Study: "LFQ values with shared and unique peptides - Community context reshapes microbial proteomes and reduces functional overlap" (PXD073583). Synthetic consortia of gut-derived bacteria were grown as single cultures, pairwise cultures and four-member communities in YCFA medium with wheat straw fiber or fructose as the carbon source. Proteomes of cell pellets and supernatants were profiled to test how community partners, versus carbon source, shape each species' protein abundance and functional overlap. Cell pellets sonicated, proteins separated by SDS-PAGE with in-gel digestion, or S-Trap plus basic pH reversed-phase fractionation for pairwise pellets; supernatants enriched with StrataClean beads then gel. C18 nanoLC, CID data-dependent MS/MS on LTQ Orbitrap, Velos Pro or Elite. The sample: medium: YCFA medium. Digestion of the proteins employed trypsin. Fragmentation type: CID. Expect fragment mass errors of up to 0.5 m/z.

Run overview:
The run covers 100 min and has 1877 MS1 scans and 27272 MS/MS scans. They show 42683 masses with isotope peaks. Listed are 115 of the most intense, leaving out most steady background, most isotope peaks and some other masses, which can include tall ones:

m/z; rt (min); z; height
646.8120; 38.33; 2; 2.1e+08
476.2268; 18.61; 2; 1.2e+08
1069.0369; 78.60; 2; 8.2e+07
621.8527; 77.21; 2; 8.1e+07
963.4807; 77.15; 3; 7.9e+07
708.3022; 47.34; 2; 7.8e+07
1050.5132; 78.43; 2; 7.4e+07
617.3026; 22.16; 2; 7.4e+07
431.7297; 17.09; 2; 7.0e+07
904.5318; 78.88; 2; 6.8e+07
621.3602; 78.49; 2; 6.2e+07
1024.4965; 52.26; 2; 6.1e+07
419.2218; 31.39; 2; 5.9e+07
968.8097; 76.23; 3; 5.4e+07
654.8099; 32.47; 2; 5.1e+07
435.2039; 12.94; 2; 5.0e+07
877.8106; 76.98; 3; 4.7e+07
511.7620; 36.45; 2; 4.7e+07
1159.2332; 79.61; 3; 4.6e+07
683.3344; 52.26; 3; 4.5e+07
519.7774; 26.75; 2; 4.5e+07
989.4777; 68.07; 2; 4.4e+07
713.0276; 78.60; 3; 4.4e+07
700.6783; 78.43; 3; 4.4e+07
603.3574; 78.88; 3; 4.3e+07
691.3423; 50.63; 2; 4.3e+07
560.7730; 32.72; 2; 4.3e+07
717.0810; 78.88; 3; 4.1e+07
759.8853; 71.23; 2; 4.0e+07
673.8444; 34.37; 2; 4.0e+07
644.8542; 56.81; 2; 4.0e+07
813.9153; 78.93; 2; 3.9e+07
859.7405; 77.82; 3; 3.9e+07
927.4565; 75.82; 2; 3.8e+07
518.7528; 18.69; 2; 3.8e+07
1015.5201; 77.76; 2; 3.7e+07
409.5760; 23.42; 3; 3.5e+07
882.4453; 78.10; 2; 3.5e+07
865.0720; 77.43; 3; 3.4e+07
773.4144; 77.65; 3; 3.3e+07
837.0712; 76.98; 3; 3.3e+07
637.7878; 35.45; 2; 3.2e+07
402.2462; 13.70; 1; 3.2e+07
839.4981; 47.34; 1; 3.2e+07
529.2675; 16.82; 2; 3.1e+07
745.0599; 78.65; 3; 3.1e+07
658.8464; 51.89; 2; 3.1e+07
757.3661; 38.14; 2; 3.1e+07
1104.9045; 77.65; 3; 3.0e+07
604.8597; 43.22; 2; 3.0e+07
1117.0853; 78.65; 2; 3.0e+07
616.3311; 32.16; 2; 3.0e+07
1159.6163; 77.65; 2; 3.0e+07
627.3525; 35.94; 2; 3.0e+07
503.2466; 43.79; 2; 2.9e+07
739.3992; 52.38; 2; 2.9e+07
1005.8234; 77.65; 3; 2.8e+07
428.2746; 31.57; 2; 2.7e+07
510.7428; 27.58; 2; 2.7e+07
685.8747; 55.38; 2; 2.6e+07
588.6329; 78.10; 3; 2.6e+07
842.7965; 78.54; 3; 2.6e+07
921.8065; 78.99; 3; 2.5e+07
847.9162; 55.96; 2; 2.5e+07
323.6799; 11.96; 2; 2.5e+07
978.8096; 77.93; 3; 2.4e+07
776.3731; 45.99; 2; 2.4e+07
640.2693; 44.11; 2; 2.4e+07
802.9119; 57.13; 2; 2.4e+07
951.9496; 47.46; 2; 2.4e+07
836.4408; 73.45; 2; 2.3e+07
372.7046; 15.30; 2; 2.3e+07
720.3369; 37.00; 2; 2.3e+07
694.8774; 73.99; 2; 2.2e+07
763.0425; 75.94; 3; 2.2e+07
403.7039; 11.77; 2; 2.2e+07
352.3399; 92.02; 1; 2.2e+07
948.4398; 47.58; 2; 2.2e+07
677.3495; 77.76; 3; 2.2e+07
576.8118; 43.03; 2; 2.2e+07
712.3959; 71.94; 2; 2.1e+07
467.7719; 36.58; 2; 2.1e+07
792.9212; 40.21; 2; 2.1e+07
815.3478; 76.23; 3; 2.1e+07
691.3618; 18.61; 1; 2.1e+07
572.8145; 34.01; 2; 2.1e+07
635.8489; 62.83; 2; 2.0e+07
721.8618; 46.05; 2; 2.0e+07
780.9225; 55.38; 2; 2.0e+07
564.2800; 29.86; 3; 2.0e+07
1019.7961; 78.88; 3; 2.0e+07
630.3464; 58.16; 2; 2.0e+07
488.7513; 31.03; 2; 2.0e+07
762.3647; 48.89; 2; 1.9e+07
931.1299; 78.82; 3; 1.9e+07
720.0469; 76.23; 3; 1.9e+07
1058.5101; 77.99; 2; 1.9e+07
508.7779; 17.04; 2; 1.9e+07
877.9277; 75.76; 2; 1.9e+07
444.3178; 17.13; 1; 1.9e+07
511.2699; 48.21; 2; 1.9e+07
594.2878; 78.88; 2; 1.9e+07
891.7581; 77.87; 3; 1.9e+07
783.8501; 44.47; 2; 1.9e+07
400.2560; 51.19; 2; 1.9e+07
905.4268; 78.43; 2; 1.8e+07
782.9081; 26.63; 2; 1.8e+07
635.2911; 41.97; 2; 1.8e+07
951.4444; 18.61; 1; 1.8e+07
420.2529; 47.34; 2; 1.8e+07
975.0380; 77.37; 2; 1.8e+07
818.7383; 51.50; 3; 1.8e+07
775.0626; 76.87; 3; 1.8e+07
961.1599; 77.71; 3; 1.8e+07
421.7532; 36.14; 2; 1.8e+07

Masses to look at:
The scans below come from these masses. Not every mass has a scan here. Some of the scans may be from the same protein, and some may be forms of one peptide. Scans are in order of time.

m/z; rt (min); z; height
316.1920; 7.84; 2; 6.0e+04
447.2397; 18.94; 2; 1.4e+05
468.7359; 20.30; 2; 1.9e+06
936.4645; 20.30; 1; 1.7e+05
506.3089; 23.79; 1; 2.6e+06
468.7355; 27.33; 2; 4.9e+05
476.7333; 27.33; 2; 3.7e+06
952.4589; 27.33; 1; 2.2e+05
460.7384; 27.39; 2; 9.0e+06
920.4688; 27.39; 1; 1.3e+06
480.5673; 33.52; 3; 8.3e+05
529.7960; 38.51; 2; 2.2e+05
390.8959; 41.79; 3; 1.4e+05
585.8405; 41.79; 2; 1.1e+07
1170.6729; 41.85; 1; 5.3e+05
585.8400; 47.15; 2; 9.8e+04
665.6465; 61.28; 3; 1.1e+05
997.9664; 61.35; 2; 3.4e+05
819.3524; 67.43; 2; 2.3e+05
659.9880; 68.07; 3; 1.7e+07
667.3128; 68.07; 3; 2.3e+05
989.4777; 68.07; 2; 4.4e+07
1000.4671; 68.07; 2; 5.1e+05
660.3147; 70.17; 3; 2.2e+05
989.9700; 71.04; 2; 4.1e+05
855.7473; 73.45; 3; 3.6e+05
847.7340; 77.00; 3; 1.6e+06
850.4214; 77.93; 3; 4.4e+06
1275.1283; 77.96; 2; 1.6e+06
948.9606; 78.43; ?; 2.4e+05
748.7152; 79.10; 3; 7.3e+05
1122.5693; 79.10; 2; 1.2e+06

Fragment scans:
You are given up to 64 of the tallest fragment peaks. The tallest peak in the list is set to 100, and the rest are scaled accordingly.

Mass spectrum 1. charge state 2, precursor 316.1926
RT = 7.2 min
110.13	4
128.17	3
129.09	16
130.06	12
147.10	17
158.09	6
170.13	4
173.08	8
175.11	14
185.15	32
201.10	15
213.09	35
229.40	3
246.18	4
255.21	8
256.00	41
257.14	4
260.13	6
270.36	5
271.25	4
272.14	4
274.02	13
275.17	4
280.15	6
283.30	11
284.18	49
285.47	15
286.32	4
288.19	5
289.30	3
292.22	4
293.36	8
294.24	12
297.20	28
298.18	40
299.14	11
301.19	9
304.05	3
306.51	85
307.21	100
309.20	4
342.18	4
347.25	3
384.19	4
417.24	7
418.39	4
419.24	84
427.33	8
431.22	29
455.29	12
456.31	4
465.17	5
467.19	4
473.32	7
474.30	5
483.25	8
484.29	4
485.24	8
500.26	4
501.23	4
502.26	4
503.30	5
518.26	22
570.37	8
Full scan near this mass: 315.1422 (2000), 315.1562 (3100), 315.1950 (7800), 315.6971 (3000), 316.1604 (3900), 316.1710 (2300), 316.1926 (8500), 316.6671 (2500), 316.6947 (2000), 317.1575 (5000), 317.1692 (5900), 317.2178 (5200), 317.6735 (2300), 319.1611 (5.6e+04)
Labelled peaks: none made
Top hit: no reliable match

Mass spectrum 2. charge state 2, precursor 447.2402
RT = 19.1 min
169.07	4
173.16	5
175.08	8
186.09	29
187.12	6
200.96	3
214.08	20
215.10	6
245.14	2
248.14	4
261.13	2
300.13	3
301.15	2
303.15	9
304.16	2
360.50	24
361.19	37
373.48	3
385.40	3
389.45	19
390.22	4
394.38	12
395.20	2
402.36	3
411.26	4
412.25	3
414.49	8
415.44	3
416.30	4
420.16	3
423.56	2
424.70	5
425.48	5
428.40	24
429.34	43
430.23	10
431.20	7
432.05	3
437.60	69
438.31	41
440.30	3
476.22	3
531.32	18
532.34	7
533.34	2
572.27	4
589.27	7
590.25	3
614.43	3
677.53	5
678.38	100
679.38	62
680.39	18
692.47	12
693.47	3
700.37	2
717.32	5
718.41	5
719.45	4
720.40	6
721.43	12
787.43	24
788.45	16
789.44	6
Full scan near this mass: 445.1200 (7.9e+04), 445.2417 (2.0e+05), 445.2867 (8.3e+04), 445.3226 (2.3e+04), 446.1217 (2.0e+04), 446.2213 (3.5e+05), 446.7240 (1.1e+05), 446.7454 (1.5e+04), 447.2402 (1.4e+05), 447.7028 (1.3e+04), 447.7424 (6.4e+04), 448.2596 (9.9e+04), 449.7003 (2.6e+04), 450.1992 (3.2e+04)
Labelled peaks: none made
Top hit: unassigned

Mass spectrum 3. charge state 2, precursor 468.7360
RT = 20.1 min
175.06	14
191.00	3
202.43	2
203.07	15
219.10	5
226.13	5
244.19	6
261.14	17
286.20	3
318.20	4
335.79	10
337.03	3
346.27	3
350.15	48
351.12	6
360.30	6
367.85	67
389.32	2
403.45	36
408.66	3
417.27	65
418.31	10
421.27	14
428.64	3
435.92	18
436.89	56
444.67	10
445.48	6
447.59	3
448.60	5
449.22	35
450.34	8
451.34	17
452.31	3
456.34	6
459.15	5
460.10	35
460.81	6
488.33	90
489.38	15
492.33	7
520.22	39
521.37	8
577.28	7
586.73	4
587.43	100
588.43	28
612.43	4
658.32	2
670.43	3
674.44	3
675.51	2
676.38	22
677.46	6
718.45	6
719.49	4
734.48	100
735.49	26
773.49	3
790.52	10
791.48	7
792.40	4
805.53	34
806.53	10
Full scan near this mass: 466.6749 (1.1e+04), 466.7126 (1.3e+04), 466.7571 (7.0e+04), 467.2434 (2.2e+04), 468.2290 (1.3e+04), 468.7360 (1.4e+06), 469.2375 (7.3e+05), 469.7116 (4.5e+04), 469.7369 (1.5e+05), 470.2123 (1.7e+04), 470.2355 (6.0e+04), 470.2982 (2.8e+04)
Labelled peaks:
- a2, 175.06
- b2, 203.07
- y2-NH3, 244.19
- y2, 261.14
- b3, 350.15
- b3 iso1, 351.12
- y3, 360.30
- y7²⁺, 367.85
- y8²⁺, 403.45
- y4, 417.27
- y4 iso1, 418.31
- b4, 449.22
- b4 iso1, 450.34
- p-H2O²⁺, 460.10
- y5, 488.33
- y5 iso1, 489.38
- b5, 520.22
- b5 iso1, 521.37
- b6, 577.28
- y6, 587.43
- y6 iso1, 588.43
- b7-H2O, 658.32
- b7, 676.38
- b7 iso1, 677.46
- y7, 734.48
- y7 iso1, 735.49
- b8, 790.52
- y8, 805.53
- y8 iso1, 806.53
Top hit: MAM[+15.9949]VAGVNK [confident, 99%]
Protein: Chaperonin GroEL (groEL, A0A1M5YVS5, Butyrivibrio fibrisolvens)

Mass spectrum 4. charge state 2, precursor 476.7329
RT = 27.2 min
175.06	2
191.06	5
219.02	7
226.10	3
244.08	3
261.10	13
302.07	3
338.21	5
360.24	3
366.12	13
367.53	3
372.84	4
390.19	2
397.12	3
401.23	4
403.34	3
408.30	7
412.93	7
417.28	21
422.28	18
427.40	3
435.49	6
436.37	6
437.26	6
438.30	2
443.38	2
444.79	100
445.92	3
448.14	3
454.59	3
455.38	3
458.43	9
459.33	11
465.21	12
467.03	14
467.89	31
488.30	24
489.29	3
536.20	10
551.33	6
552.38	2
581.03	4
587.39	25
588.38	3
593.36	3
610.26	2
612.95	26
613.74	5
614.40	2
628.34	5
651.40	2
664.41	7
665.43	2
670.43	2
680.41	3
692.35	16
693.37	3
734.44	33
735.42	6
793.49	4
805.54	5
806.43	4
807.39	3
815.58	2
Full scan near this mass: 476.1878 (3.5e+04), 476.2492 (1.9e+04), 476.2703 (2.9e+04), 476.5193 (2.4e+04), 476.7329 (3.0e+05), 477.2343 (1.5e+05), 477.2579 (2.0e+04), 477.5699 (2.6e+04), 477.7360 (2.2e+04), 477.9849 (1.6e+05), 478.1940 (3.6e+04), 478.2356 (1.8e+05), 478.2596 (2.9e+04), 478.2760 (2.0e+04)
Relative to scan 3, this peptide measures about 15.99 Da heavier. Recurring here: that scan's y2, y3, y4, y5, y6, y7 and y8. Moved by the same mass: that scan's b2 to 219.02, b3 to 366.12, b4 to 465.21, b5 to 536.20, b6 to 593.36.
Labelled peaks:
- a2, 191.06
- b2, 219.02
- y2, 261.10
- a3, 338.21
- y3, 360.24
- b3, 366.12
- y4, 417.28
- a4, 437.26
- b4, 465.21
- p-H2O²⁺, 467.89
- y5, 488.30
- y5 iso1, 489.29
- b5, 536.20
- y6, 587.39
- y6 iso1, 588.38
- b6, 593.36
- b7, 692.35
- b7 iso1, 693.37
- y7, 734.44
- y7 iso1, 735.42
- y8, 805.54
Top hit: M[+15.9949]AM[+15.9949]VAGVNK [confident, 99%]
Protein: Chaperonin GroEL (groEL, A0A1M5YVS5, Butyrivibrio fibrisolvens)

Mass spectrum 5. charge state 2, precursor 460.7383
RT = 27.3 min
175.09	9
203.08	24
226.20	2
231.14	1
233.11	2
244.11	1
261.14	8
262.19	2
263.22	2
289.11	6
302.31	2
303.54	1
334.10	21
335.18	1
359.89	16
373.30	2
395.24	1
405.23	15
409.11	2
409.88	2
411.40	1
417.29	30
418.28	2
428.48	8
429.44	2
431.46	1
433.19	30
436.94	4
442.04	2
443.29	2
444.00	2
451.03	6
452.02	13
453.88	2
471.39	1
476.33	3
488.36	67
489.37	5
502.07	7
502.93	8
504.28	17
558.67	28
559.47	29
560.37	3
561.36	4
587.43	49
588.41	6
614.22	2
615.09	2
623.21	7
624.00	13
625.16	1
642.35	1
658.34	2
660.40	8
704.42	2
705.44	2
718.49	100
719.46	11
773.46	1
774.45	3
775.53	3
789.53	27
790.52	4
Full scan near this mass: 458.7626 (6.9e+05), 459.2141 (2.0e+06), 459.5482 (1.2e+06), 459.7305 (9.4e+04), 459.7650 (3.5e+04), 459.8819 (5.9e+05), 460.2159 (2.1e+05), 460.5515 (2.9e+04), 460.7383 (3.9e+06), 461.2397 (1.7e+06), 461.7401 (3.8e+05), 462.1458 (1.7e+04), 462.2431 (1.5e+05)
Against scan 3, this peptide measures about 16.00 Da lighter. The peaks in common include that scan's b2, y2, y4, y5 and y6. Shifted by that mass: that scan's b3 to 334.10, b4 to 433.19, b5 to 504.28, b6 to 561.36, b7 to 660.40.
Labelled peaks:
- a2, 175.09
- b2, 203.08
- y2, 261.14
- b3, 334.10
- y7²⁺, 359.89
- a4, 405.23
- y4, 417.29
- y4 iso1, 418.28
- b4, 433.19
- p-H2O²⁺, 452.02
- a5, 476.33
- y5, 488.36
- y5 iso1, 489.37
- b5, 504.28
- b6, 561.36
- y6, 587.43
- y6 iso1, 588.41
- b7, 660.40
- y7, 718.49
- y7 iso1, 719.46
- b8, 774.45
- y8, 789.53
- y8 iso1, 790.52
Top hit: MAMVAGVNK [confident, 99%]
Protein: Chaperonin GroEL (groEL, A0A1M5YVS5, Butyrivibrio fibrisolvens)

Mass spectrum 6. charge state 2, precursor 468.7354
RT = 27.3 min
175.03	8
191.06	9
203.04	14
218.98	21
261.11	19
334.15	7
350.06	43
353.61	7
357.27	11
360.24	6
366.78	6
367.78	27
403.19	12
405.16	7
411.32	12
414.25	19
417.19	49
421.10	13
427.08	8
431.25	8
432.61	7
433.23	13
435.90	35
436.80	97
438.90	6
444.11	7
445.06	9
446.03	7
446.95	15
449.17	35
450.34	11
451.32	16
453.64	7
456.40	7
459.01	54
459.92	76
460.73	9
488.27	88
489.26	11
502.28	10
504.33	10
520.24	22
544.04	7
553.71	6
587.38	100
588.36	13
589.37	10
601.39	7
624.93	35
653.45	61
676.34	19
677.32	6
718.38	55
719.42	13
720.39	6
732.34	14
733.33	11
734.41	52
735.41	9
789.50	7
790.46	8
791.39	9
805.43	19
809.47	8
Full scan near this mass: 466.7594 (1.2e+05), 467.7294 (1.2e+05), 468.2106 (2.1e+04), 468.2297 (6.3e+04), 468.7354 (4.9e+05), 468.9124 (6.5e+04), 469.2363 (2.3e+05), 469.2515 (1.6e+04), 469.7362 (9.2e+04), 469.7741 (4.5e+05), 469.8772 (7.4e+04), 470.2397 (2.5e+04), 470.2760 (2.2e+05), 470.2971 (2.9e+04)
Same precursor as scan 3, but 7 min later. Recurring here: scan 3's y3, y4, y5, y6, y7, y7²⁺, y8 and y8²⁺.
Labelled peaks:
- a2, 175.03
- b2, 203.04
- y2, 261.11
- b3, 350.06
- y3, 360.24
- y7²⁺, 367.78
- y8²⁺, 403.19
- y4, 417.19
- b4-H2O, 431.25
- b4, 449.17
- b4 iso1, 450.34
- p-H2O²⁺, 459.92
- y5, 488.27
- y5 iso1, 489.26
- b5-H2O, 502.28
- b5, 520.24
- y6, 587.38
- y6 iso1, 588.36
- b7, 676.34
- b7 iso1, 677.32
- y7, 734.41
- y7 iso1, 735.41
- b8, 790.46
- y8, 805.43
Top hit: MAM[+15.9949]VAGVNK [confident, 98%]
Protein: Chaperonin GroEL (groEL, A0A1M5YVS5, Butyrivibrio fibrisolvens)

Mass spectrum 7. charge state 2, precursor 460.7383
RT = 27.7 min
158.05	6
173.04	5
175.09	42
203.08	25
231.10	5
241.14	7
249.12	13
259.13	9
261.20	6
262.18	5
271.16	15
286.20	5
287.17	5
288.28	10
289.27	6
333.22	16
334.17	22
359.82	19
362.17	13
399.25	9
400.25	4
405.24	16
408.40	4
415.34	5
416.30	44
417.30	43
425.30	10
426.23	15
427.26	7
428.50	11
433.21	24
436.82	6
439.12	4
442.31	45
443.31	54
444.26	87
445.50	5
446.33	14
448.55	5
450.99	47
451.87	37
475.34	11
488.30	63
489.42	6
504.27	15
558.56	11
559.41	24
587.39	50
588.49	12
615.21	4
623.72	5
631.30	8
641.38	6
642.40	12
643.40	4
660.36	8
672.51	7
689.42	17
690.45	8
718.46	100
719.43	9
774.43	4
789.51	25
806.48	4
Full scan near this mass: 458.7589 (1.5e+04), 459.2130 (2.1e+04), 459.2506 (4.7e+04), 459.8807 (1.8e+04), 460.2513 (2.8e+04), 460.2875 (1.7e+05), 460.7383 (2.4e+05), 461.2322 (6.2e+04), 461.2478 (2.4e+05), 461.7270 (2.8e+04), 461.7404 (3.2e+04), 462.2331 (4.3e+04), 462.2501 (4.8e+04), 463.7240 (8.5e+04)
The same precursor as scan 5 and at about the same time. Recurring here: scan 5's b8, y2, y4, y5, y6, y7, y7²⁺ and y8.
Labelled peaks:
- a2, 175.09
- b2, 203.08
- y2, 261.20
- b3, 334.17
- y7²⁺, 359.82
- y4-H2O, 399.25
- a4, 405.24
- b4-H2O, 415.34
- y4, 417.30
- b4, 433.21
- y5, 488.30
- y5 iso1, 489.42
- b5, 504.27
- y6, 587.39
- y6 iso1, 588.49
- b7-H2O, 642.40
- b7-H2O iso1, 643.40
- b7, 660.36
- y7, 718.46
- y7 iso1, 719.43
- b8, 774.43
- y8, 789.51
Top hit: MAMVAGVNK [confident, 99%]
Protein: Chaperonin GroEL (groEL, A0A1M5YVS5, Butyrivibrio fibrisolvens)

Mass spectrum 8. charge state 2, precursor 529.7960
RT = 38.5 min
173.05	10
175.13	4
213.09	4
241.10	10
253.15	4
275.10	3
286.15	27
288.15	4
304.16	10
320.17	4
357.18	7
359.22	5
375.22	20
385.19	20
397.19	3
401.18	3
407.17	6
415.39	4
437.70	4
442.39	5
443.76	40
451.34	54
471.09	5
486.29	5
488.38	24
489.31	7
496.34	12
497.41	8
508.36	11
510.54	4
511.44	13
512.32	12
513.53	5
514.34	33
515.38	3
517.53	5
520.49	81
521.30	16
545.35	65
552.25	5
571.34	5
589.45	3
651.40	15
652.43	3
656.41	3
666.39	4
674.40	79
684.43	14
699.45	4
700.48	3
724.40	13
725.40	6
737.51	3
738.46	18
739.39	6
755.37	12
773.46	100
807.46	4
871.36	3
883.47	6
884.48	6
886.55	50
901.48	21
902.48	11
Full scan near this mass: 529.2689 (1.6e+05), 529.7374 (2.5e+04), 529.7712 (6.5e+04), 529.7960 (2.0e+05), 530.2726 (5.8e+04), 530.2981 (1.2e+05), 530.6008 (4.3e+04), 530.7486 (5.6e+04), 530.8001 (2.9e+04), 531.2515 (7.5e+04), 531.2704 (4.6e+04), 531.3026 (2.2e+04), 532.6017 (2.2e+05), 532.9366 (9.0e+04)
Labelled peaks:
- b2, 173.05
- y1, 175.13
- b3 or y2-H2O, 286.15
- y2, 304.16
- y3, 375.22
- b4, 385.19
- y8²⁺, 443.76
- a5, 486.29
- y4, 488.38
- y4 iso1, 489.31
- b5-H2O, 496.34
- b5, 514.34
- b5 iso1, 515.38
- p-H2O²⁺, 520.49
- y5, 545.35
- b6, 571.34
- b7-H2O, 666.39
- y6, 674.40
- b7, 684.43
- b8-H2O, 737.51
- b8 or y7-H2O, 755.37
- y7, 773.46
- b9, 884.48
- y8, 886.55
Top hit: TAIVEGIAER [confident, 99%]
Protein: ATP-dependent Clp protease ATP-binding subunit ClpC (clpC, C7G8T4, Roseburia intestinalis)

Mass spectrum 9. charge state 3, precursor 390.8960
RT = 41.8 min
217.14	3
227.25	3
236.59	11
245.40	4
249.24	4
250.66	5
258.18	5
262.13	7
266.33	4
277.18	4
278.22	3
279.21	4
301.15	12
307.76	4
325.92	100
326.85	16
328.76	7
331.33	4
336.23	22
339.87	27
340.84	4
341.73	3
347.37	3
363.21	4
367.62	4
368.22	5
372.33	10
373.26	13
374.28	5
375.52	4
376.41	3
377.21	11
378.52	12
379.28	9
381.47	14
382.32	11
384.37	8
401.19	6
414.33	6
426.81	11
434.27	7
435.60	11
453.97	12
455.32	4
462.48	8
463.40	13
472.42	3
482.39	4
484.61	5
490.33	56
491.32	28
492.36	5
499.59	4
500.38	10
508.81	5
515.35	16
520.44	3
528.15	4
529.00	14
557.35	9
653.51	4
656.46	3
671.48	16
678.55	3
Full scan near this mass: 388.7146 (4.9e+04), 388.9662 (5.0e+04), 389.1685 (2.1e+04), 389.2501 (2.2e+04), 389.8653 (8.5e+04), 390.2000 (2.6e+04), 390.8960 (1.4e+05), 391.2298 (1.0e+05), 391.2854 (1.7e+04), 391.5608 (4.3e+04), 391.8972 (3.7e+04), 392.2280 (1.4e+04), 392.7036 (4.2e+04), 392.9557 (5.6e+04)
Labelled peaks:
- y3, 301.15
- y6²⁺, 307.76
- y7²⁺, 336.23
- a4, 373.26
- b4, 401.19
- y4, 414.33
- b9-H2O²⁺, 426.81
- b5, 500.38
- y5, 515.35
- b6, 557.35
- b7, 656.46
- y7, 671.48
Top hit: LADTVGVTIGPK [confident, 99%]
Protein: Chaperonin GroEL (groEL, A0A1M5YVS5, Butyrivibrio fibrisolvens)

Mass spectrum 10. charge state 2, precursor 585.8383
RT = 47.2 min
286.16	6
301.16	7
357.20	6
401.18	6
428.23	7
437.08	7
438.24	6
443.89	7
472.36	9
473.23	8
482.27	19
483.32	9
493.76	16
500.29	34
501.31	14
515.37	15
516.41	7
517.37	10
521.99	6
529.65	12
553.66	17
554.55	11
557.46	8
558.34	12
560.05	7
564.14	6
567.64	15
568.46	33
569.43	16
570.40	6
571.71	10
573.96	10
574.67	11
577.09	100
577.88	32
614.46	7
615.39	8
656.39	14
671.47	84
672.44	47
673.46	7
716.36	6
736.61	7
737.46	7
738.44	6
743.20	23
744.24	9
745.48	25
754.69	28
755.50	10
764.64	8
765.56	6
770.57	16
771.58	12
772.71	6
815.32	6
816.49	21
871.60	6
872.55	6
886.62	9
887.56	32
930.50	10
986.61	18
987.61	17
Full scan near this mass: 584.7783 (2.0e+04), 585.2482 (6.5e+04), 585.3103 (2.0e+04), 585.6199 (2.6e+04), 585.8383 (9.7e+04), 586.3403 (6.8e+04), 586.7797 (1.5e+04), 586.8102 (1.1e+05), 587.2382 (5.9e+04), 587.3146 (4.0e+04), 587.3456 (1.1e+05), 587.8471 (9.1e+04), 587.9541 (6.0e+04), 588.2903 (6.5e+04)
Same neutral mass as scan 9, in a different charge state, but 5 min later. The peaks in common include that scan's b4, b5, b6, b7, y3, y5 and y7.
Labelled peaks:
- y3, 301.16
- b4, 401.18
- a5, 472.36
- b5-H2O, 482.27
- y10²⁺, 493.76
- b5, 500.29
- b5 iso1, 501.31
- y5, 515.37
- y5 iso1, 516.41
- b6, 557.46
- p-H2O²⁺, 577.09
- y6, 614.46
- b7, 656.39
- y7, 671.47
- y7 iso1, 672.44
- y8, 770.57
- y9, 871.60
- y10, 986.61
Top hit: LADTVGVTIGPK [confident, 99%]
Protein: Chaperonin GroEL (groEL, A0A1M5YVS5, Butyrivibrio fibrisolvens)

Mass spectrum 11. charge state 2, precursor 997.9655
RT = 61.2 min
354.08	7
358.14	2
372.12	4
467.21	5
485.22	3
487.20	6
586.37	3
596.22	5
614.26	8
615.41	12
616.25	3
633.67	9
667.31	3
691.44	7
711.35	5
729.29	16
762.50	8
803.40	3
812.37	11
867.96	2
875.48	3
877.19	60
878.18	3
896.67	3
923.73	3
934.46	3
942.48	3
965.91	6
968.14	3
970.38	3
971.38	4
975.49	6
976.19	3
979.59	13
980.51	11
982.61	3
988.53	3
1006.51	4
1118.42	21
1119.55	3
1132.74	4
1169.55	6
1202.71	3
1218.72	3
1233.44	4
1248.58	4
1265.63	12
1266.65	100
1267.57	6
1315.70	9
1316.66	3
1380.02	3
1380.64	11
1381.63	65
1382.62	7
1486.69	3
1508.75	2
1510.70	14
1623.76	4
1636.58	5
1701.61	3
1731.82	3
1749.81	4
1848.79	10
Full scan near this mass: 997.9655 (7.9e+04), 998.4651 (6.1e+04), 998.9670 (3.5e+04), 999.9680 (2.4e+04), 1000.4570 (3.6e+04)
Labelled peaks:
- b3-H2O, 354.08
- b3, 372.12
- b4-H2O, 467.21
- b4, 485.22
- y4, 487.20
- a5, 586.37
- b5-H2O, 596.22
- b5, 614.26
- y6, 615.41
- y6 iso1, 616.25
- y11²⁺, 633.67
- y12²⁺, 691.44
- b6-H2O, 711.35
- b6, 729.29
- y7, 762.50
- y14-H2O²⁺, 803.40
- y14²⁺, 812.37
- y15²⁺, 877.19
- b8-H2O, 971.38
- y9-H2O, 988.53
- y9, 1006.51
- b9, 1118.42
- b9 iso1, 1119.55
- y10, 1169.55
- b10, 1233.44
- y11-H2O, 1248.58
- y11, 1266.65
- y11 iso1, 1267.57
- b11, 1380.64
- y12, 1381.63
- y12 iso1, 1382.62
- b13, 1508.75
- y13, 1510.70
- y14, 1623.76
- b14, 1636.58
- b15-H2O, 1731.82
- b15, 1749.81
- b16, 1848.79
Top hit: EIELEDPYEN[+0.9840]M[+15.9949]GAQLVK [confident, 98%]
Protein: Chaperonin GroEL (groEL, A0A1M5YVS5, Butyrivibrio fibrisolvens)

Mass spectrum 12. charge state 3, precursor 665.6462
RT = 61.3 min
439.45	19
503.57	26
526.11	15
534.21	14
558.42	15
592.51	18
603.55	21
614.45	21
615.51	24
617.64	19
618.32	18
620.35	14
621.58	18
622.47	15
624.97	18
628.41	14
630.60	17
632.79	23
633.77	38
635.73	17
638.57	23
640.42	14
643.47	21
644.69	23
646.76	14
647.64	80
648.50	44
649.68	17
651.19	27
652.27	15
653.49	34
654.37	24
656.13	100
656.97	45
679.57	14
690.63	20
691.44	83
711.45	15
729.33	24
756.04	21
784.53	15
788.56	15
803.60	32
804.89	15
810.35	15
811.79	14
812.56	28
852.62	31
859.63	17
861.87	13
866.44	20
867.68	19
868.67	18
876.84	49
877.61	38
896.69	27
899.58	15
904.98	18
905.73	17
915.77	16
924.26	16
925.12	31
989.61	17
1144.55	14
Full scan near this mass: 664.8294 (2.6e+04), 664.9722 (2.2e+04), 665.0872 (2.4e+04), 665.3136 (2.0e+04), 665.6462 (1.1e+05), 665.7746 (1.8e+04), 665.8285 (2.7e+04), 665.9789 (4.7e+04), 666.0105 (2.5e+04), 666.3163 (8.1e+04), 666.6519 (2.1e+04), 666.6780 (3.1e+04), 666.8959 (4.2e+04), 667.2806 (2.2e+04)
The same neutral mass as scan 11, at another charge and at about the same time. The peaks in common include scan 11's b5, b6, y6, y11²⁺, y14²⁺ and y15²⁺.
Labelled peaks:
- y8²⁺, 439.45
- y5, 558.42
- b5, 614.45
- y6, 615.51
- b10²⁺, 617.64
- y11²⁺, 633.77
- b6-H2O, 711.45
- b6, 729.33
- y13²⁺, 756.04
- y14²⁺, 812.56
- y15²⁺, 876.84
- b16²⁺, 925.12
- b8, 989.61
Top hit: EIELEDPYEN[+0.9840]M[+15.9949]GAQLVK [confident, 98%]
Protein: Chaperonin GroEL (groEL, A0A1M5YVS5, Butyrivibrio fibrisolvens)

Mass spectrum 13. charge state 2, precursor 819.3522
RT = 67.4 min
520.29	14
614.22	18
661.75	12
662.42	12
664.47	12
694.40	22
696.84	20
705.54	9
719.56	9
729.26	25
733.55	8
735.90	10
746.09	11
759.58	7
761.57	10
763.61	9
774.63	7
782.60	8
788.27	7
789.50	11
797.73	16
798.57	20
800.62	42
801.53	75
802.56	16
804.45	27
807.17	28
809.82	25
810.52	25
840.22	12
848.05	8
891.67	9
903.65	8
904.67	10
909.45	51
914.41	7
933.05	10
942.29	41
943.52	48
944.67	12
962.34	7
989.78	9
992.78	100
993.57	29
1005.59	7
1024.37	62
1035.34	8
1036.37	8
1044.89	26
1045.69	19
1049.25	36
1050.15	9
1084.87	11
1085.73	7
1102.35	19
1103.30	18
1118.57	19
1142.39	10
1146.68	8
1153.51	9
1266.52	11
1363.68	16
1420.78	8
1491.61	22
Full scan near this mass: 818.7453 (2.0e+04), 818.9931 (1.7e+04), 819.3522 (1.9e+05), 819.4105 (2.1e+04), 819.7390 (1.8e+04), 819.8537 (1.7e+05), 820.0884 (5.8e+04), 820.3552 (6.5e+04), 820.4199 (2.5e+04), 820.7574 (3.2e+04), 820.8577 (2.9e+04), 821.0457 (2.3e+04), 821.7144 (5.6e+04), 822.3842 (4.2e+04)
Compared with scan 11, this peptide measures about 357.23 Da lighter. The peaks in common include that scan's b5, b6 and b9. Shifted by that mass: scan 11's b16 to 1491.61 (b13 here), y11 to 909.45 (y8 here), y12 to 1024.37 (y9 here), y13 to 1153.51 (y10 here), y14 to 1266.52 (y11 here).
Labelled peaks:
- y5, 520.29
- b5, 614.22
- b6, 729.26
- p-H2O²⁺, 810.52
- y8, 909.45
- y9, 1024.37
- b9, 1118.57
- y10, 1153.51
- y11, 1266.52
- b11, 1363.68
- b12, 1420.78
- b13, 1491.61
Top hit: EIELEDPYENMGAQ [confident, 99%]
Protein: Chaperonin GroEL (groEL, A0A1M5YVS5, Butyrivibrio fibrisolvens)

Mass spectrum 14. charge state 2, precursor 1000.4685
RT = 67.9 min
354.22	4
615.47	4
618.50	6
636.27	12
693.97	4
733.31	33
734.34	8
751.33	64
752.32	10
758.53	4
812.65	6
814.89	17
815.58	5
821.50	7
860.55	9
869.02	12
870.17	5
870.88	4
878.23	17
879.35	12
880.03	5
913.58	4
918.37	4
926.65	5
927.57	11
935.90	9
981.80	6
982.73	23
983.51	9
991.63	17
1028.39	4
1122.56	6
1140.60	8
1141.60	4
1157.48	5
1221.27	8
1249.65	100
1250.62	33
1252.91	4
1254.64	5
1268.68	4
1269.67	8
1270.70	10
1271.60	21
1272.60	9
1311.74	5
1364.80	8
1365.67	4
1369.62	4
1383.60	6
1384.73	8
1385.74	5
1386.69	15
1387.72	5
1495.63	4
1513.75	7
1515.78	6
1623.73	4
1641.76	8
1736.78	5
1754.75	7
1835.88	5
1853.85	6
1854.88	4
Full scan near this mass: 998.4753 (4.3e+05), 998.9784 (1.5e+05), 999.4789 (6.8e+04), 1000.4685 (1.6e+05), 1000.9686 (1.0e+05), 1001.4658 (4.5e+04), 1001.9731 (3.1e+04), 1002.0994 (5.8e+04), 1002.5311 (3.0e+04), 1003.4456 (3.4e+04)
Relative to scan 12, the neutral mass is about 5.01 Da heavier. Recurring here: that scan's y6. Moved by the same mass, divided by the ion's charge: that scan's y13²⁺ to 758.53, y14²⁺ to 814.89.
Labelled peaks:
- b3-H2O, 354.22
- y6, 615.47
- b5, 636.27
- b6-H2O, 733.31
- b6-H2O iso1, 734.34
- b6, 751.33
- b6 iso1, 752.32
- y13²⁺, 758.53
- y14²⁺, 814.89
- y8, 860.55
- y16²⁺, 935.90
- p-H2O²⁺, 991.63
- b9-H2O, 1122.56
- b9, 1140.60
- b9 iso1, 1141.60
- y11, 1249.65
- y11 iso1, 1250.62
- b10, 1254.64
- y12, 1364.80
- y12 iso1, 1365.67
- b13-H2O, 1495.63
- b13, 1513.75
- y13, 1515.78
- b14-H2O, 1623.73
- b14, 1641.76
- b15-H2O, 1736.78
- b15, 1754.75
- b16-H2O, 1835.88
- b16, 1853.85
- b16 iso1, 1854.88
Top hit: EIELEDPYENMGAQLVK plus a sodium ion in place of a proton (+21.982 Da), site not determined [fairly confident, 90%]
Protein: Chaperonin GroEL (groEL, A0A1M5YVS5, Butyrivibrio fibrisolvens)

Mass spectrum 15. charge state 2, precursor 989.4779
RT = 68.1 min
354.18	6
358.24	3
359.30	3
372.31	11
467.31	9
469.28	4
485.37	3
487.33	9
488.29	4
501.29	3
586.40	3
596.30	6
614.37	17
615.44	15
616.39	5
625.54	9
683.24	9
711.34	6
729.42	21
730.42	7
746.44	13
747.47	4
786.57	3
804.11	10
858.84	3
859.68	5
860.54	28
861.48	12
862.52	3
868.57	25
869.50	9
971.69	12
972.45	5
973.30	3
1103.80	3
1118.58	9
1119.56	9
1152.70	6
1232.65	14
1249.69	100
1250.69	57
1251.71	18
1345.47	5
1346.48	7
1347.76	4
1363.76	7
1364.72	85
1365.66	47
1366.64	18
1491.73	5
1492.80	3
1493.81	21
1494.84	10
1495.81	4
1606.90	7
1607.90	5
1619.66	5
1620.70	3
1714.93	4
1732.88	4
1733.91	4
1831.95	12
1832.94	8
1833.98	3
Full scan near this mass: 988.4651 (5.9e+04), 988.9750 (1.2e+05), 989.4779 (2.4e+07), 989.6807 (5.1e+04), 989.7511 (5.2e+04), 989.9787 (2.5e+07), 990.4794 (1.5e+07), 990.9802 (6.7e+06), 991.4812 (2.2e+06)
Against scan 14, the neutral mass is about 21.98 Da lighter. Recurring here: that scan's y6, y8, y11 and y12. Shifted by that mass: scan 14's b5 to 614.37, b6 to 729.42, b9 to 1118.58, b13 to 1491.73, b14 to 1619.66.
Labelled peaks:
- b3-H2O, 354.18
- y3, 359.30
- b3, 372.31
- b4-H2O, 467.31
- b4, 485.37
- y4, 487.33
- y4 iso1, 488.29
- a5, 586.40
- b5-H2O, 596.30
- b5, 614.37
- y6, 615.44
- y6 iso1, 616.39
- y11²⁺, 625.54
- y12²⁺, 683.24
- b6-H2O, 711.34
- b6, 729.42
- b6 iso1, 730.42
- y7, 746.44
- y14²⁺, 804.11
- y8, 860.54
- y8 iso1, 861.48
- y15²⁺, 868.57
- b9, 1118.58
- y10, 1152.70
- b10 or y11-NH3, 1232.65
- y11, 1249.69
- y11 iso1, 1250.69
- y12-NH3, 1347.76
- b11, 1363.76
- y12, 1364.72
- y12 iso1, 1365.66
- b13, 1491.73
- b13 iso1, 1492.80
- y13, 1493.81
- y13 iso1, 1494.84
- y14, 1606.90
- y14 iso1, 1607.90
- b14, 1619.66
- b14 iso1, 1620.70
- b15-H2O, 1714.93
- b15, 1732.88
- b15 iso1, 1733.91
- b16, 1831.95
- b16 iso1, 1832.94
Top hit: EIELEDPYENMGAQLVK [confident, 99%]
Protein: Chaperonin GroEL (groEL, A0A1M5YVS5, Butyrivibrio fibrisolvens)

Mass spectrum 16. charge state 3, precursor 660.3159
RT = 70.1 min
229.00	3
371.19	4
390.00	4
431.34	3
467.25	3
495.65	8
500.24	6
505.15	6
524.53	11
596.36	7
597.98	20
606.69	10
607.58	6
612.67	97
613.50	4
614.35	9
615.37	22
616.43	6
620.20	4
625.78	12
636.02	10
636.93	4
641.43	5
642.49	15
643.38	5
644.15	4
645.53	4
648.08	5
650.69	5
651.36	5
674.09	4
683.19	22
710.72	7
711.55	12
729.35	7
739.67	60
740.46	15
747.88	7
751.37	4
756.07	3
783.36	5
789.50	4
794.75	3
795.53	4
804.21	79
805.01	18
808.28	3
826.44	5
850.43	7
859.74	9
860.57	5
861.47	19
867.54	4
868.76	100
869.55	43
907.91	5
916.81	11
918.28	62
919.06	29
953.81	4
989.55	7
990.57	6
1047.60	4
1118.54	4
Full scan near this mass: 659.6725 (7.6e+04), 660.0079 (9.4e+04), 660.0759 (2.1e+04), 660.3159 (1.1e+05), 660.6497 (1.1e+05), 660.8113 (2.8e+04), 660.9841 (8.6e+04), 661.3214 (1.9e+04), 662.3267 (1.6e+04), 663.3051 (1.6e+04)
Relative to scan 15, this peptide measures about 0.98 Da heavier. Recurring here: that scan's b5, b6, b9, y6, y11²⁺, y14²⁺ and y15²⁺.
Labelled peaks:
- y8²⁺, 431.34
- b4-H2O, 467.25
- y9²⁺ or b8²⁺, 495.65
- b5-H2O, 596.36
- b5, 614.35
- y6, 615.37
- y6 iso1, 616.43
- y11²⁺, 625.78
- b11²⁺ or y12²⁺, 683.19
- b12²⁺, 711.55
- b6, 729.35
- y13²⁺, 747.88
- y14²⁺, 804.21
- b7, 826.44
- y8, 861.47
- b15²⁺, 867.54
- y15²⁺, 868.76
- b8, 989.55
- b9, 1118.54
Top hit: EIELEDPYEN[+0.9840]MGAQLVK [leaning, 75%] or EIELEDPYENMGAQ[+0.9840]LVK [doubtful, 20%]
Protein: Chaperonin GroEL (groEL, A0A1M5YVS5, Butyrivibrio fibrisolvens)

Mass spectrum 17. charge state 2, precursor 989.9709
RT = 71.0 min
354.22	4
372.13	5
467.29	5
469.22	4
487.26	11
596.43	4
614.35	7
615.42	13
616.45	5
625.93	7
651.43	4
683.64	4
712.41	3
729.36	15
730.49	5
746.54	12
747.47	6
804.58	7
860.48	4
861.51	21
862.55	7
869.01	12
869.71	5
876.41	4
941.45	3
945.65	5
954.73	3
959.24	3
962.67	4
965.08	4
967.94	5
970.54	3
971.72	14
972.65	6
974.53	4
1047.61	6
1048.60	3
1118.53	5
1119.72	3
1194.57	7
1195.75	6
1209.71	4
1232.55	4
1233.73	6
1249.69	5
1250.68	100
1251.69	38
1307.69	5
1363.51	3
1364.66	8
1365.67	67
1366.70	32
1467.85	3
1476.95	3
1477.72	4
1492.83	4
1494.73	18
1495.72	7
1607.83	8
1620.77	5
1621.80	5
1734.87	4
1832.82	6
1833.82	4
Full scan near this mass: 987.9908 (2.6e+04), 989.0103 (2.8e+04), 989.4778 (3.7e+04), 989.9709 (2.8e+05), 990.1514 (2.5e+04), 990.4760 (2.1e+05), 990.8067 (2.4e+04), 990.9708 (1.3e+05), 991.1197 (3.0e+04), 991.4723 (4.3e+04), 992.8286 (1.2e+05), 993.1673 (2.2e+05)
Compared with scan 15, this peptide measures about 0.99 Da heavier. The peaks in common include scan 15's b5, b6, b9, y6, y7, y11²⁺, y14²⁺ and y15²⁺.
Labelled peaks:
- b3-H2O, 354.22
- b3, 372.13
- b4-H2O, 467.29
- b5-H2O, 596.43
- b5, 614.35
- y6, 615.42
- y6 iso1, 616.45
- y11²⁺, 625.93
- b6, 729.36
- b6 iso1, 730.49
- y7, 746.54
- y7 iso1, 747.47
- y14²⁺, 804.58
- y8, 861.51
- y8 iso1, 862.55
- y15²⁺, 869.01
- b9, 1118.53
- b9 iso1, 1119.72
- y11-H2O, 1232.55
- y11, 1250.68
- y11 iso1, 1251.69
- b11, 1364.66
- y12, 1365.67
- y12 iso1, 1366.70
- y13-NH3, 1477.72
- y13, 1494.73
- y13 iso1, 1495.72
- y14, 1607.83
- b14, 1620.77
- b14 iso1, 1621.80
Top hit: EIELEDPYEN[+0.9840]MGAQLVK [fairly confident, 90%]
Protein: Chaperonin GroEL (groEL, A0A1M5YVS5, Butyrivibrio fibrisolvens)

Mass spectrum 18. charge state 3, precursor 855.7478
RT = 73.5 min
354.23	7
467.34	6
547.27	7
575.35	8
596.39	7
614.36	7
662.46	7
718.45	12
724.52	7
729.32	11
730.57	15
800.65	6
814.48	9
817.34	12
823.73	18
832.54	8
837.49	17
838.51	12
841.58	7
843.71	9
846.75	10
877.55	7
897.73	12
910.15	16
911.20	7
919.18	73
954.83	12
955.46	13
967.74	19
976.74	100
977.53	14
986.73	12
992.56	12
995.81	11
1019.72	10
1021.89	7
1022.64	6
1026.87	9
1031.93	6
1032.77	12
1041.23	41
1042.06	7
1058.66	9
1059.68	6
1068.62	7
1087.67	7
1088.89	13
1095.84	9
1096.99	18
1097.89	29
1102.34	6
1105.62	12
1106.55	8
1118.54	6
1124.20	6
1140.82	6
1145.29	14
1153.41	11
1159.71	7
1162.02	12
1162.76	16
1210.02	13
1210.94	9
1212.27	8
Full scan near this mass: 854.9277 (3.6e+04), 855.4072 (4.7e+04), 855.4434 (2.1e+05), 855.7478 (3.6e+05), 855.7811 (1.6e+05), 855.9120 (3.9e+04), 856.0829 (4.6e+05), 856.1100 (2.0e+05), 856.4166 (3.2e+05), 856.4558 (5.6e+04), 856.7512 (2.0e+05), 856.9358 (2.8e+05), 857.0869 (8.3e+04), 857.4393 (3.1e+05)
Labelled peaks:
- b3-H2O, 354.23
- b4-H2O, 467.34
- y5, 547.27
- b5-H2O, 596.39
- b5, 614.36
- y6, 718.45
- y13²⁺, 724.52
- b6, 729.32
- y7, 817.34
- y16-H2O²⁺, 910.15
- y16²⁺, 919.18
- y17²⁺, 976.74
- y18²⁺, 1041.23
- y9, 1058.66
- y9 iso1, 1059.68
- y19²⁺, 1097.89
- b9, 1118.54
- b19²⁺, 1124.20
- b20²⁺, 1159.71
- y20²⁺, 1162.02
Top hit: EIELEDPYENM[+15.9949]GAQLVK[+43.0058]EVATK [doubtful, 35%]
Protein: Chaperonin GroEL (groEL, A0A1M5YVS5, Butyrivibrio fibrisolvens), if the peptide is right

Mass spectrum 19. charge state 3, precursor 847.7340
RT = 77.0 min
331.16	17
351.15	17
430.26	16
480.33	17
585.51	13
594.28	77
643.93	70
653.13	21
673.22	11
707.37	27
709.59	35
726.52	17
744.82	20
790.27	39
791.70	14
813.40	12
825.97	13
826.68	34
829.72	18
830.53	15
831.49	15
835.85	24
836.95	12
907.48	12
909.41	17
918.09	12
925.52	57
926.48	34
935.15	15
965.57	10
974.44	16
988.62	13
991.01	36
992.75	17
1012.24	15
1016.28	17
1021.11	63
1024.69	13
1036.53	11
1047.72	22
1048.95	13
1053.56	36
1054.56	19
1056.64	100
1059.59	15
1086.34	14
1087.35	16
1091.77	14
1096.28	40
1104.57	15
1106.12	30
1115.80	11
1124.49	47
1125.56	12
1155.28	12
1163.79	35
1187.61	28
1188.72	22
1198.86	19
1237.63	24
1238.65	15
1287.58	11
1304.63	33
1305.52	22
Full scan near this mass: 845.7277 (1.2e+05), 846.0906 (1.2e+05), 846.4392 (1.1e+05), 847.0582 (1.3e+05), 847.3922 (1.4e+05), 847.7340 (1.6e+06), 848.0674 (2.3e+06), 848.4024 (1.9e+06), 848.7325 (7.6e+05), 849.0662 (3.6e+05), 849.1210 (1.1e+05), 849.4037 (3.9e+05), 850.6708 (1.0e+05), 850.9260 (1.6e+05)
Labelled peaks:
- b3, 331.16
- y3, 351.15
- b4, 430.26
- y4, 480.33
- y5, 594.28
- b14-H2O²⁺, 643.93
- b14²⁺, 653.13
- b7, 673.22
- y6, 707.37
- b15²⁺, 709.59
- b16²⁺, 744.82
- b9-H2O, 813.40
- b9, 831.49
- b19²⁺, 918.09
- y8, 925.52
- y8 iso1, 926.48
- y18²⁺, 935.15
- b20-H2O²⁺, 965.57
- b20²⁺, 974.44
- y19²⁺, 992.75
- y20²⁺, 1021.11
- y21-H2O²⁺, 1047.72
- y9, 1053.56
- y9 iso1, 1054.56
- y21²⁺, 1056.64
- b22²⁺, 1096.28
- b12, 1104.57
- y22²⁺, 1106.12
- y10, 1124.49
- y10 iso1, 1125.56
- y23²⁺, 1163.79
- y11, 1237.63
- y11 iso1, 1238.65
- b14, 1304.63
- b14 iso1, 1305.52
Top hit: TNDVAGDGTTTATVLAQAM[+15.9949]INEGM[+15.9949]K [confident, 99%]
Protein: Chaperonin GroEL (groEL, A0A1M5YVS5, Butyrivibrio fibrisolvens)

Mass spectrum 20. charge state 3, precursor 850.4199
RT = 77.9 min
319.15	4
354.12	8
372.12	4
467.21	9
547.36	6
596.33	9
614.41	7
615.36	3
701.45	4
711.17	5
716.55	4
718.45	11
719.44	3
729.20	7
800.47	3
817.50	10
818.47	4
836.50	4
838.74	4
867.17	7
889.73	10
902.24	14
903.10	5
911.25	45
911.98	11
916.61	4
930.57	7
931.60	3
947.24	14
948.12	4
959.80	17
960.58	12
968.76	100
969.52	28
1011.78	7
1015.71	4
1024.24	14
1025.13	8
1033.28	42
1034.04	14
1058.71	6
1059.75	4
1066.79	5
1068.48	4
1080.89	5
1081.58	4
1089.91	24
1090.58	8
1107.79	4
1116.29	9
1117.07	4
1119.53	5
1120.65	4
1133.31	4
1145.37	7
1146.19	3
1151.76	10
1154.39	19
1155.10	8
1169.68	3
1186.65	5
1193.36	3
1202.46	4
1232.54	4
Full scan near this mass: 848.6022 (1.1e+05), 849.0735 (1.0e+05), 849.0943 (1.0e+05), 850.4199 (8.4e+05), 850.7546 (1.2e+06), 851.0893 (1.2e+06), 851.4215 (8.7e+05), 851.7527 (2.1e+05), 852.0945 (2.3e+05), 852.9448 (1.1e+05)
Against scan 15, the neutral mass is about 571.30 Da heavier. Shared peaks include scan 15's b3 and b5. Shifted by that mass, divided by the ion's charge: scan 15's y3 to 930.57 (y8 here), y4 to 1058.71 (y9 here), y6 to 1186.65 (y11 here), y11²⁺ to 911.25 (y16²⁺ here), y12²⁺ to 968.76 (y17²⁺ here).
Labelled peaks:
- y3, 319.15
- b3-H2O, 354.12
- b3, 372.12
- b4-H2O, 467.21
- y5, 547.36
- b5-H2O, 596.33
- b5, 614.41
- b5 iso1, 615.36
- y13²⁺, 716.55
- y6, 718.45
- y6 iso1, 719.44
- y7-NH3, 800.47
- y7, 817.50
- y7 iso1, 818.47
- y16-H2O²⁺, 902.24
- y16²⁺, 911.25
- b16²⁺, 916.61
- y8, 930.57
- y8 iso1, 931.60
- y17-H2O²⁺, 959.80
- y17²⁺, 968.76
- y18-H2O²⁺, 1024.24
- y18²⁺, 1033.28
- y9, 1058.71
- y9 iso1, 1059.75
- y19²⁺, 1089.91
- b19²⁺, 1116.29
- b20²⁺, 1151.76
- y20²⁺, 1154.39
- y11, 1186.65
- b10, 1232.54
Top hit: EIELEDPYENMGAQLVK[+43.0058]EVATK [leaning, 80%]
Protein: Chaperonin GroEL (groEL, A0A1M5YVS5, Butyrivibrio fibrisolvens), if the peptide is right

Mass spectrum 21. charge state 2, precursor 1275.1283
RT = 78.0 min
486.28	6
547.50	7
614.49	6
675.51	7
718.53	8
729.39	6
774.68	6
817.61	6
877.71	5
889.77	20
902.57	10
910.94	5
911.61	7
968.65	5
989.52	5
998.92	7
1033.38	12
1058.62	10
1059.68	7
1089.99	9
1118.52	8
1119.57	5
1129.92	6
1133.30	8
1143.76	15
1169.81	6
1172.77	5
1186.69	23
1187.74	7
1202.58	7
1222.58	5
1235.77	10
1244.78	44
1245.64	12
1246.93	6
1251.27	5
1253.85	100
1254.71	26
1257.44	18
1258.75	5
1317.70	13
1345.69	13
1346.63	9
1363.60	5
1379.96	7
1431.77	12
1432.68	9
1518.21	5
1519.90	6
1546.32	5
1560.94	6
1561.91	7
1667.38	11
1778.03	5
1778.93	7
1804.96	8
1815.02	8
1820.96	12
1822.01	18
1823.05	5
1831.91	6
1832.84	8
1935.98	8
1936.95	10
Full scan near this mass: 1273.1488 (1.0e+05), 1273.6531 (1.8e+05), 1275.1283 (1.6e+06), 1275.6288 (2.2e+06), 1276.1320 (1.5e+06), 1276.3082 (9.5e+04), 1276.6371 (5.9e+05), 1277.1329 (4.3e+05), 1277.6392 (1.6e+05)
Against scan 15, the neutral mass is about 571.30 Da heavier. The peaks in common include scan 15's b6, b9, b11 and b16. Shifted by that mass: that scan's y4 to 1058.62 (y9 here), y6 to 1186.69 (y11 here), y7 to 1317.70 (y12 here), y8 to 1431.77 (y13 here), y11 to 1820.96 (y16 here).
Labelled peaks:
- y5, 547.50
- y6, 718.53
- b6, 729.39
- y7, 817.61
- y16²⁺, 910.94
- y17²⁺, 968.65
- b8, 989.52
- y18²⁺, 1033.38
- y9, 1058.62
- y9 iso1, 1059.68
- y19²⁺, 1089.99
- b9, 1118.52
- b9 iso1, 1119.57
- y11, 1186.69
- y11 iso1, 1187.74
- y12, 1317.70
- b11-H2O, 1345.69
- b11-H2O iso1, 1346.63
- b11, 1363.60
- y13, 1431.77
- y13 iso1, 1432.68
- y14, 1560.94
- y14 iso1, 1561.91
- y16, 1820.96
- b16, 1831.91
- b16 iso1, 1832.84
- y17, 1935.98
- y17 iso1, 1936.95
Top hit: EIELEDPYENMGAQLVK[+43.0058]EVATK [leaning, 75%]
Protein: Chaperonin GroEL (groEL, A0A1M5YVS5, Butyrivibrio fibrisolvens), if the peptide is right

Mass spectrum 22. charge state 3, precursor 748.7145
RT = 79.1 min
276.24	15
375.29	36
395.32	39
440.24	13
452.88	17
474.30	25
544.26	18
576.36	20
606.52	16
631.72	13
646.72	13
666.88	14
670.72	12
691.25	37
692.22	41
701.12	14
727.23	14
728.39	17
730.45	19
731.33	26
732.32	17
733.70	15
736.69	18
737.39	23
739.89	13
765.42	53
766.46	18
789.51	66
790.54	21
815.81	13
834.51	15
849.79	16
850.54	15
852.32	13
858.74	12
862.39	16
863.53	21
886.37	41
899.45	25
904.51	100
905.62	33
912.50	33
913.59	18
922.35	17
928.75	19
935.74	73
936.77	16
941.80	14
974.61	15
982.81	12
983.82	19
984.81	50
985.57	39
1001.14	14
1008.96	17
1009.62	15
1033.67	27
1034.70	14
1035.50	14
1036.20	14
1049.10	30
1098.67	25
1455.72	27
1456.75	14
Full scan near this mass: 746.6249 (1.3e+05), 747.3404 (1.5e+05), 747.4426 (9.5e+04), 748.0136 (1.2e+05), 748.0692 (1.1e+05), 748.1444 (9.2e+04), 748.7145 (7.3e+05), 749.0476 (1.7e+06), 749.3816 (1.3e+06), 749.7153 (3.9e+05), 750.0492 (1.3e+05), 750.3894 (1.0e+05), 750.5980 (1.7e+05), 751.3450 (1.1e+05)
Labelled peaks:
- y2, 276.24
- y3, 375.29
- y7²⁺, 395.32
- b3, 440.24
- y8²⁺, 452.88
- y4, 474.30
- b10²⁺, 606.52
- y11²⁺, 631.72
- y12²⁺, 666.88
- b11²⁺, 670.72
- b12²⁺, 728.39
- a6, 737.39
- b6, 765.42
- b6 iso1, 766.46
- y7, 789.51
- y7 iso1, 790.54
- b15²⁺, 886.37
- y8, 904.51
- y8 iso1, 905.62
- b7, 912.50
- b7 iso1, 913.59
- b16²⁺, 935.74
- y17²⁺, 984.81
- y9, 1033.67
- y9 iso1, 1034.70
- b9, 1098.67
- b12, 1455.72
- b12 iso1, 1456.75
Top hit: YIYPEVFADLEDPFAVVTR [confident, 99%]
Protein: Iron complex transport system substrate-binding protein (SAMN02745229_03671, A0A1M6E6J7, Butyrivibrio fibrisolvens)

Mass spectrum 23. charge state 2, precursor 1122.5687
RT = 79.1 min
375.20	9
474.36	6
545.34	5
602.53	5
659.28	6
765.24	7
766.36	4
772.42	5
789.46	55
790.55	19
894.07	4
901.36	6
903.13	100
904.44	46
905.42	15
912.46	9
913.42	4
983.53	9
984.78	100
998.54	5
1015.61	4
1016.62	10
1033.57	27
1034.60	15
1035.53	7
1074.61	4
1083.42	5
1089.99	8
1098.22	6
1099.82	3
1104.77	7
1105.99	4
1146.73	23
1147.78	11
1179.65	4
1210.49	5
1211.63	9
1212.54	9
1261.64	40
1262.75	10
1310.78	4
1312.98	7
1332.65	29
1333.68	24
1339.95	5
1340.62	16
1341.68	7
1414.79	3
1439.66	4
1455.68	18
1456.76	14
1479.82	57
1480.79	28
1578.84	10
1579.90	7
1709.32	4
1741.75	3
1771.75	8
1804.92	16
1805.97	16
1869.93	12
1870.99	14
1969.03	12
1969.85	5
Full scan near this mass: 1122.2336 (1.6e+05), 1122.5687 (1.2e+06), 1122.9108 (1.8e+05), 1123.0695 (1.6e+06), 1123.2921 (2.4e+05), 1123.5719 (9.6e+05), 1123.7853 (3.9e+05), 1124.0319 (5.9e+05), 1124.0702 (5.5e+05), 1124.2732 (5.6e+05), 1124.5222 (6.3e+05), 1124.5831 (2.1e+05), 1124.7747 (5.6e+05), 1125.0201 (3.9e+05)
The same neutral mass as scan 22, at another charge and at about the same time. Shared peaks include that scan's b7, b12, y3, y4, y7, y8, y9 and y17²⁺.
Labelled peaks:
- y3, 375.20
- y4, 474.36
- y5, 545.34
- b6, 765.24
- b6 iso1, 766.36
- y7-NH3, 772.42
- y7, 789.46
- y7 iso1, 790.55
- y16-H2O²⁺, 894.07
- y16²⁺, 903.13
- y8, 904.44
- y8 iso1, 905.42
- b7, 912.46
- b7 iso1, 913.42
- b8, 983.53
- y17²⁺, 984.78
- y9-H2O, 1015.61
- y9, 1033.57
- y9 iso1, 1034.60
- y10, 1146.73
- y10 iso1, 1147.78
- b10, 1211.63
- y11, 1261.64
- y11 iso1, 1262.75
- y12, 1332.65
- y12 iso1, 1333.68
- b11, 1340.62
- b11 iso1, 1341.68
- b12, 1455.68
- b12 iso1, 1456.76
- y13, 1479.82
- y13 iso1, 1480.79
- y14, 1578.84
- y14 iso1, 1579.90
- y16, 1804.92
- y16 iso1, 1805.97
- b16, 1869.93
- b16 iso1, 1870.99
- b17, 1969.03
- b17 iso1, 1969.85
Top hit: YIYPEVFADLEDPFAVVTR [confident, 99%]
Protein: Iron complex transport system substrate-binding protein (SAMN02745229_03671, A0A1M6E6J7, Butyrivibrio fibrisolvens)

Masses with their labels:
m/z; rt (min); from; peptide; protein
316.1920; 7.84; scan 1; unknown; -
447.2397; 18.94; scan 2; unknown; -
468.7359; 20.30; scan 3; MAM[+15.9949]VAGVNK; groEL
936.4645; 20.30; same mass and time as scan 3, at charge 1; MAM[+15.9949]VAGVNK; groEL
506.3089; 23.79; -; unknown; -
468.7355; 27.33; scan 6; MAM[+15.9949]VAGVNK; groEL
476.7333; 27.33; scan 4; M[+15.9949]AM[+15.9949]VAGVNK; groEL
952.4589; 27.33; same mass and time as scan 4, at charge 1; M[+15.9949]AM[+15.9949]VAGVNK; groEL
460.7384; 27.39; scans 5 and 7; MAMVAGVNK; groEL
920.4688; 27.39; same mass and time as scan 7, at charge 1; MAMVAGVNK; groEL
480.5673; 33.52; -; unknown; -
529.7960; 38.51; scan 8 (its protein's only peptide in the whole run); TAIVEGIAER; clpC (rests on one peptide)
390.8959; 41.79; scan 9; LADTVGVTIGPK; groEL
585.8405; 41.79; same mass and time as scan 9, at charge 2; LADTVGVTIGPK; groEL
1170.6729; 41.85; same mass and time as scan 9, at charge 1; LADTVGVTIGPK; groEL
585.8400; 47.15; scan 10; LADTVGVTIGPK; groEL
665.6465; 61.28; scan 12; EIELEDPYEN[+0.9840]M[+15.9949]GAQLVK; groEL
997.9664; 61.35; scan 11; EIELEDPYEN[+0.9840]M[+15.9949]GAQLVK; groEL
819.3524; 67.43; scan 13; EIELEDPYENMGAQ; groEL
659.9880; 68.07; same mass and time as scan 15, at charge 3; EIELEDPYENMGAQLVK; groEL
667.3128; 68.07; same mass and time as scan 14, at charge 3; EIELEDPYENMGAQLVK, carrying a sodium ion in place of a proton (+21.982 Da) at an undetermined site; groEL
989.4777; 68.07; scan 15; EIELEDPYENMGAQLVK; groEL
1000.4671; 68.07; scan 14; EIELEDPYENMGAQLVK with a sodium ion in place of a proton (+21.982 Da) (unlocalised); groEL
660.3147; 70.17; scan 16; EIELEDPYEN[+0.9840]MGAQLVK (site uncertain); groEL
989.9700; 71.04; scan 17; EIELEDPYEN[+0.9840]MGAQLVK; groEL
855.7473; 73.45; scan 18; EIELEDPYENM[+15.9949]GAQLVK[+43.0058]EVATK (only a guess); groEL, if the peptide is right
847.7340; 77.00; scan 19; TNDVAGDGTTTATVLAQAM[+15.9949]INEGM[+15.9949]K; groEL
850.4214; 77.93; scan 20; EIELEDPYENMGAQLVK[+43.0058]EVATK (uncertain); groEL, if the peptide is right
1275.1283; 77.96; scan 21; EIELEDPYENMGAQLVK[+43.0058]EVATK (uncertain); groEL, if the peptide is right
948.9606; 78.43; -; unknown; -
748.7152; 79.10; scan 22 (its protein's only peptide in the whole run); YIYPEVFADLEDPFAVVTR; Iron complex transport system substrate-binding protein (A0A1M6E6J7) (rests on one peptide)
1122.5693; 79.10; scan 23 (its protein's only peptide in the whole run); YIYPEVFADLEDPFAVVTR; Iron complex transport system substrate-binding protein (A0A1M6E6J7) (rests on one peptide)

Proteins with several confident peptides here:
- Scans 3, 4, 5, 6, 7, 9, 10, 11, 12, 13, 14, 15, 16, 17 and 19: 5 peptides of Chaperonin GroEL (groEL, A0A1M5YVS5, Butyrivibrio fibrisolvens). These scans cover residues 13-33, 58-74 and 80-104 of its 538 residues. Scans 18, 20 and 21 may belong here too.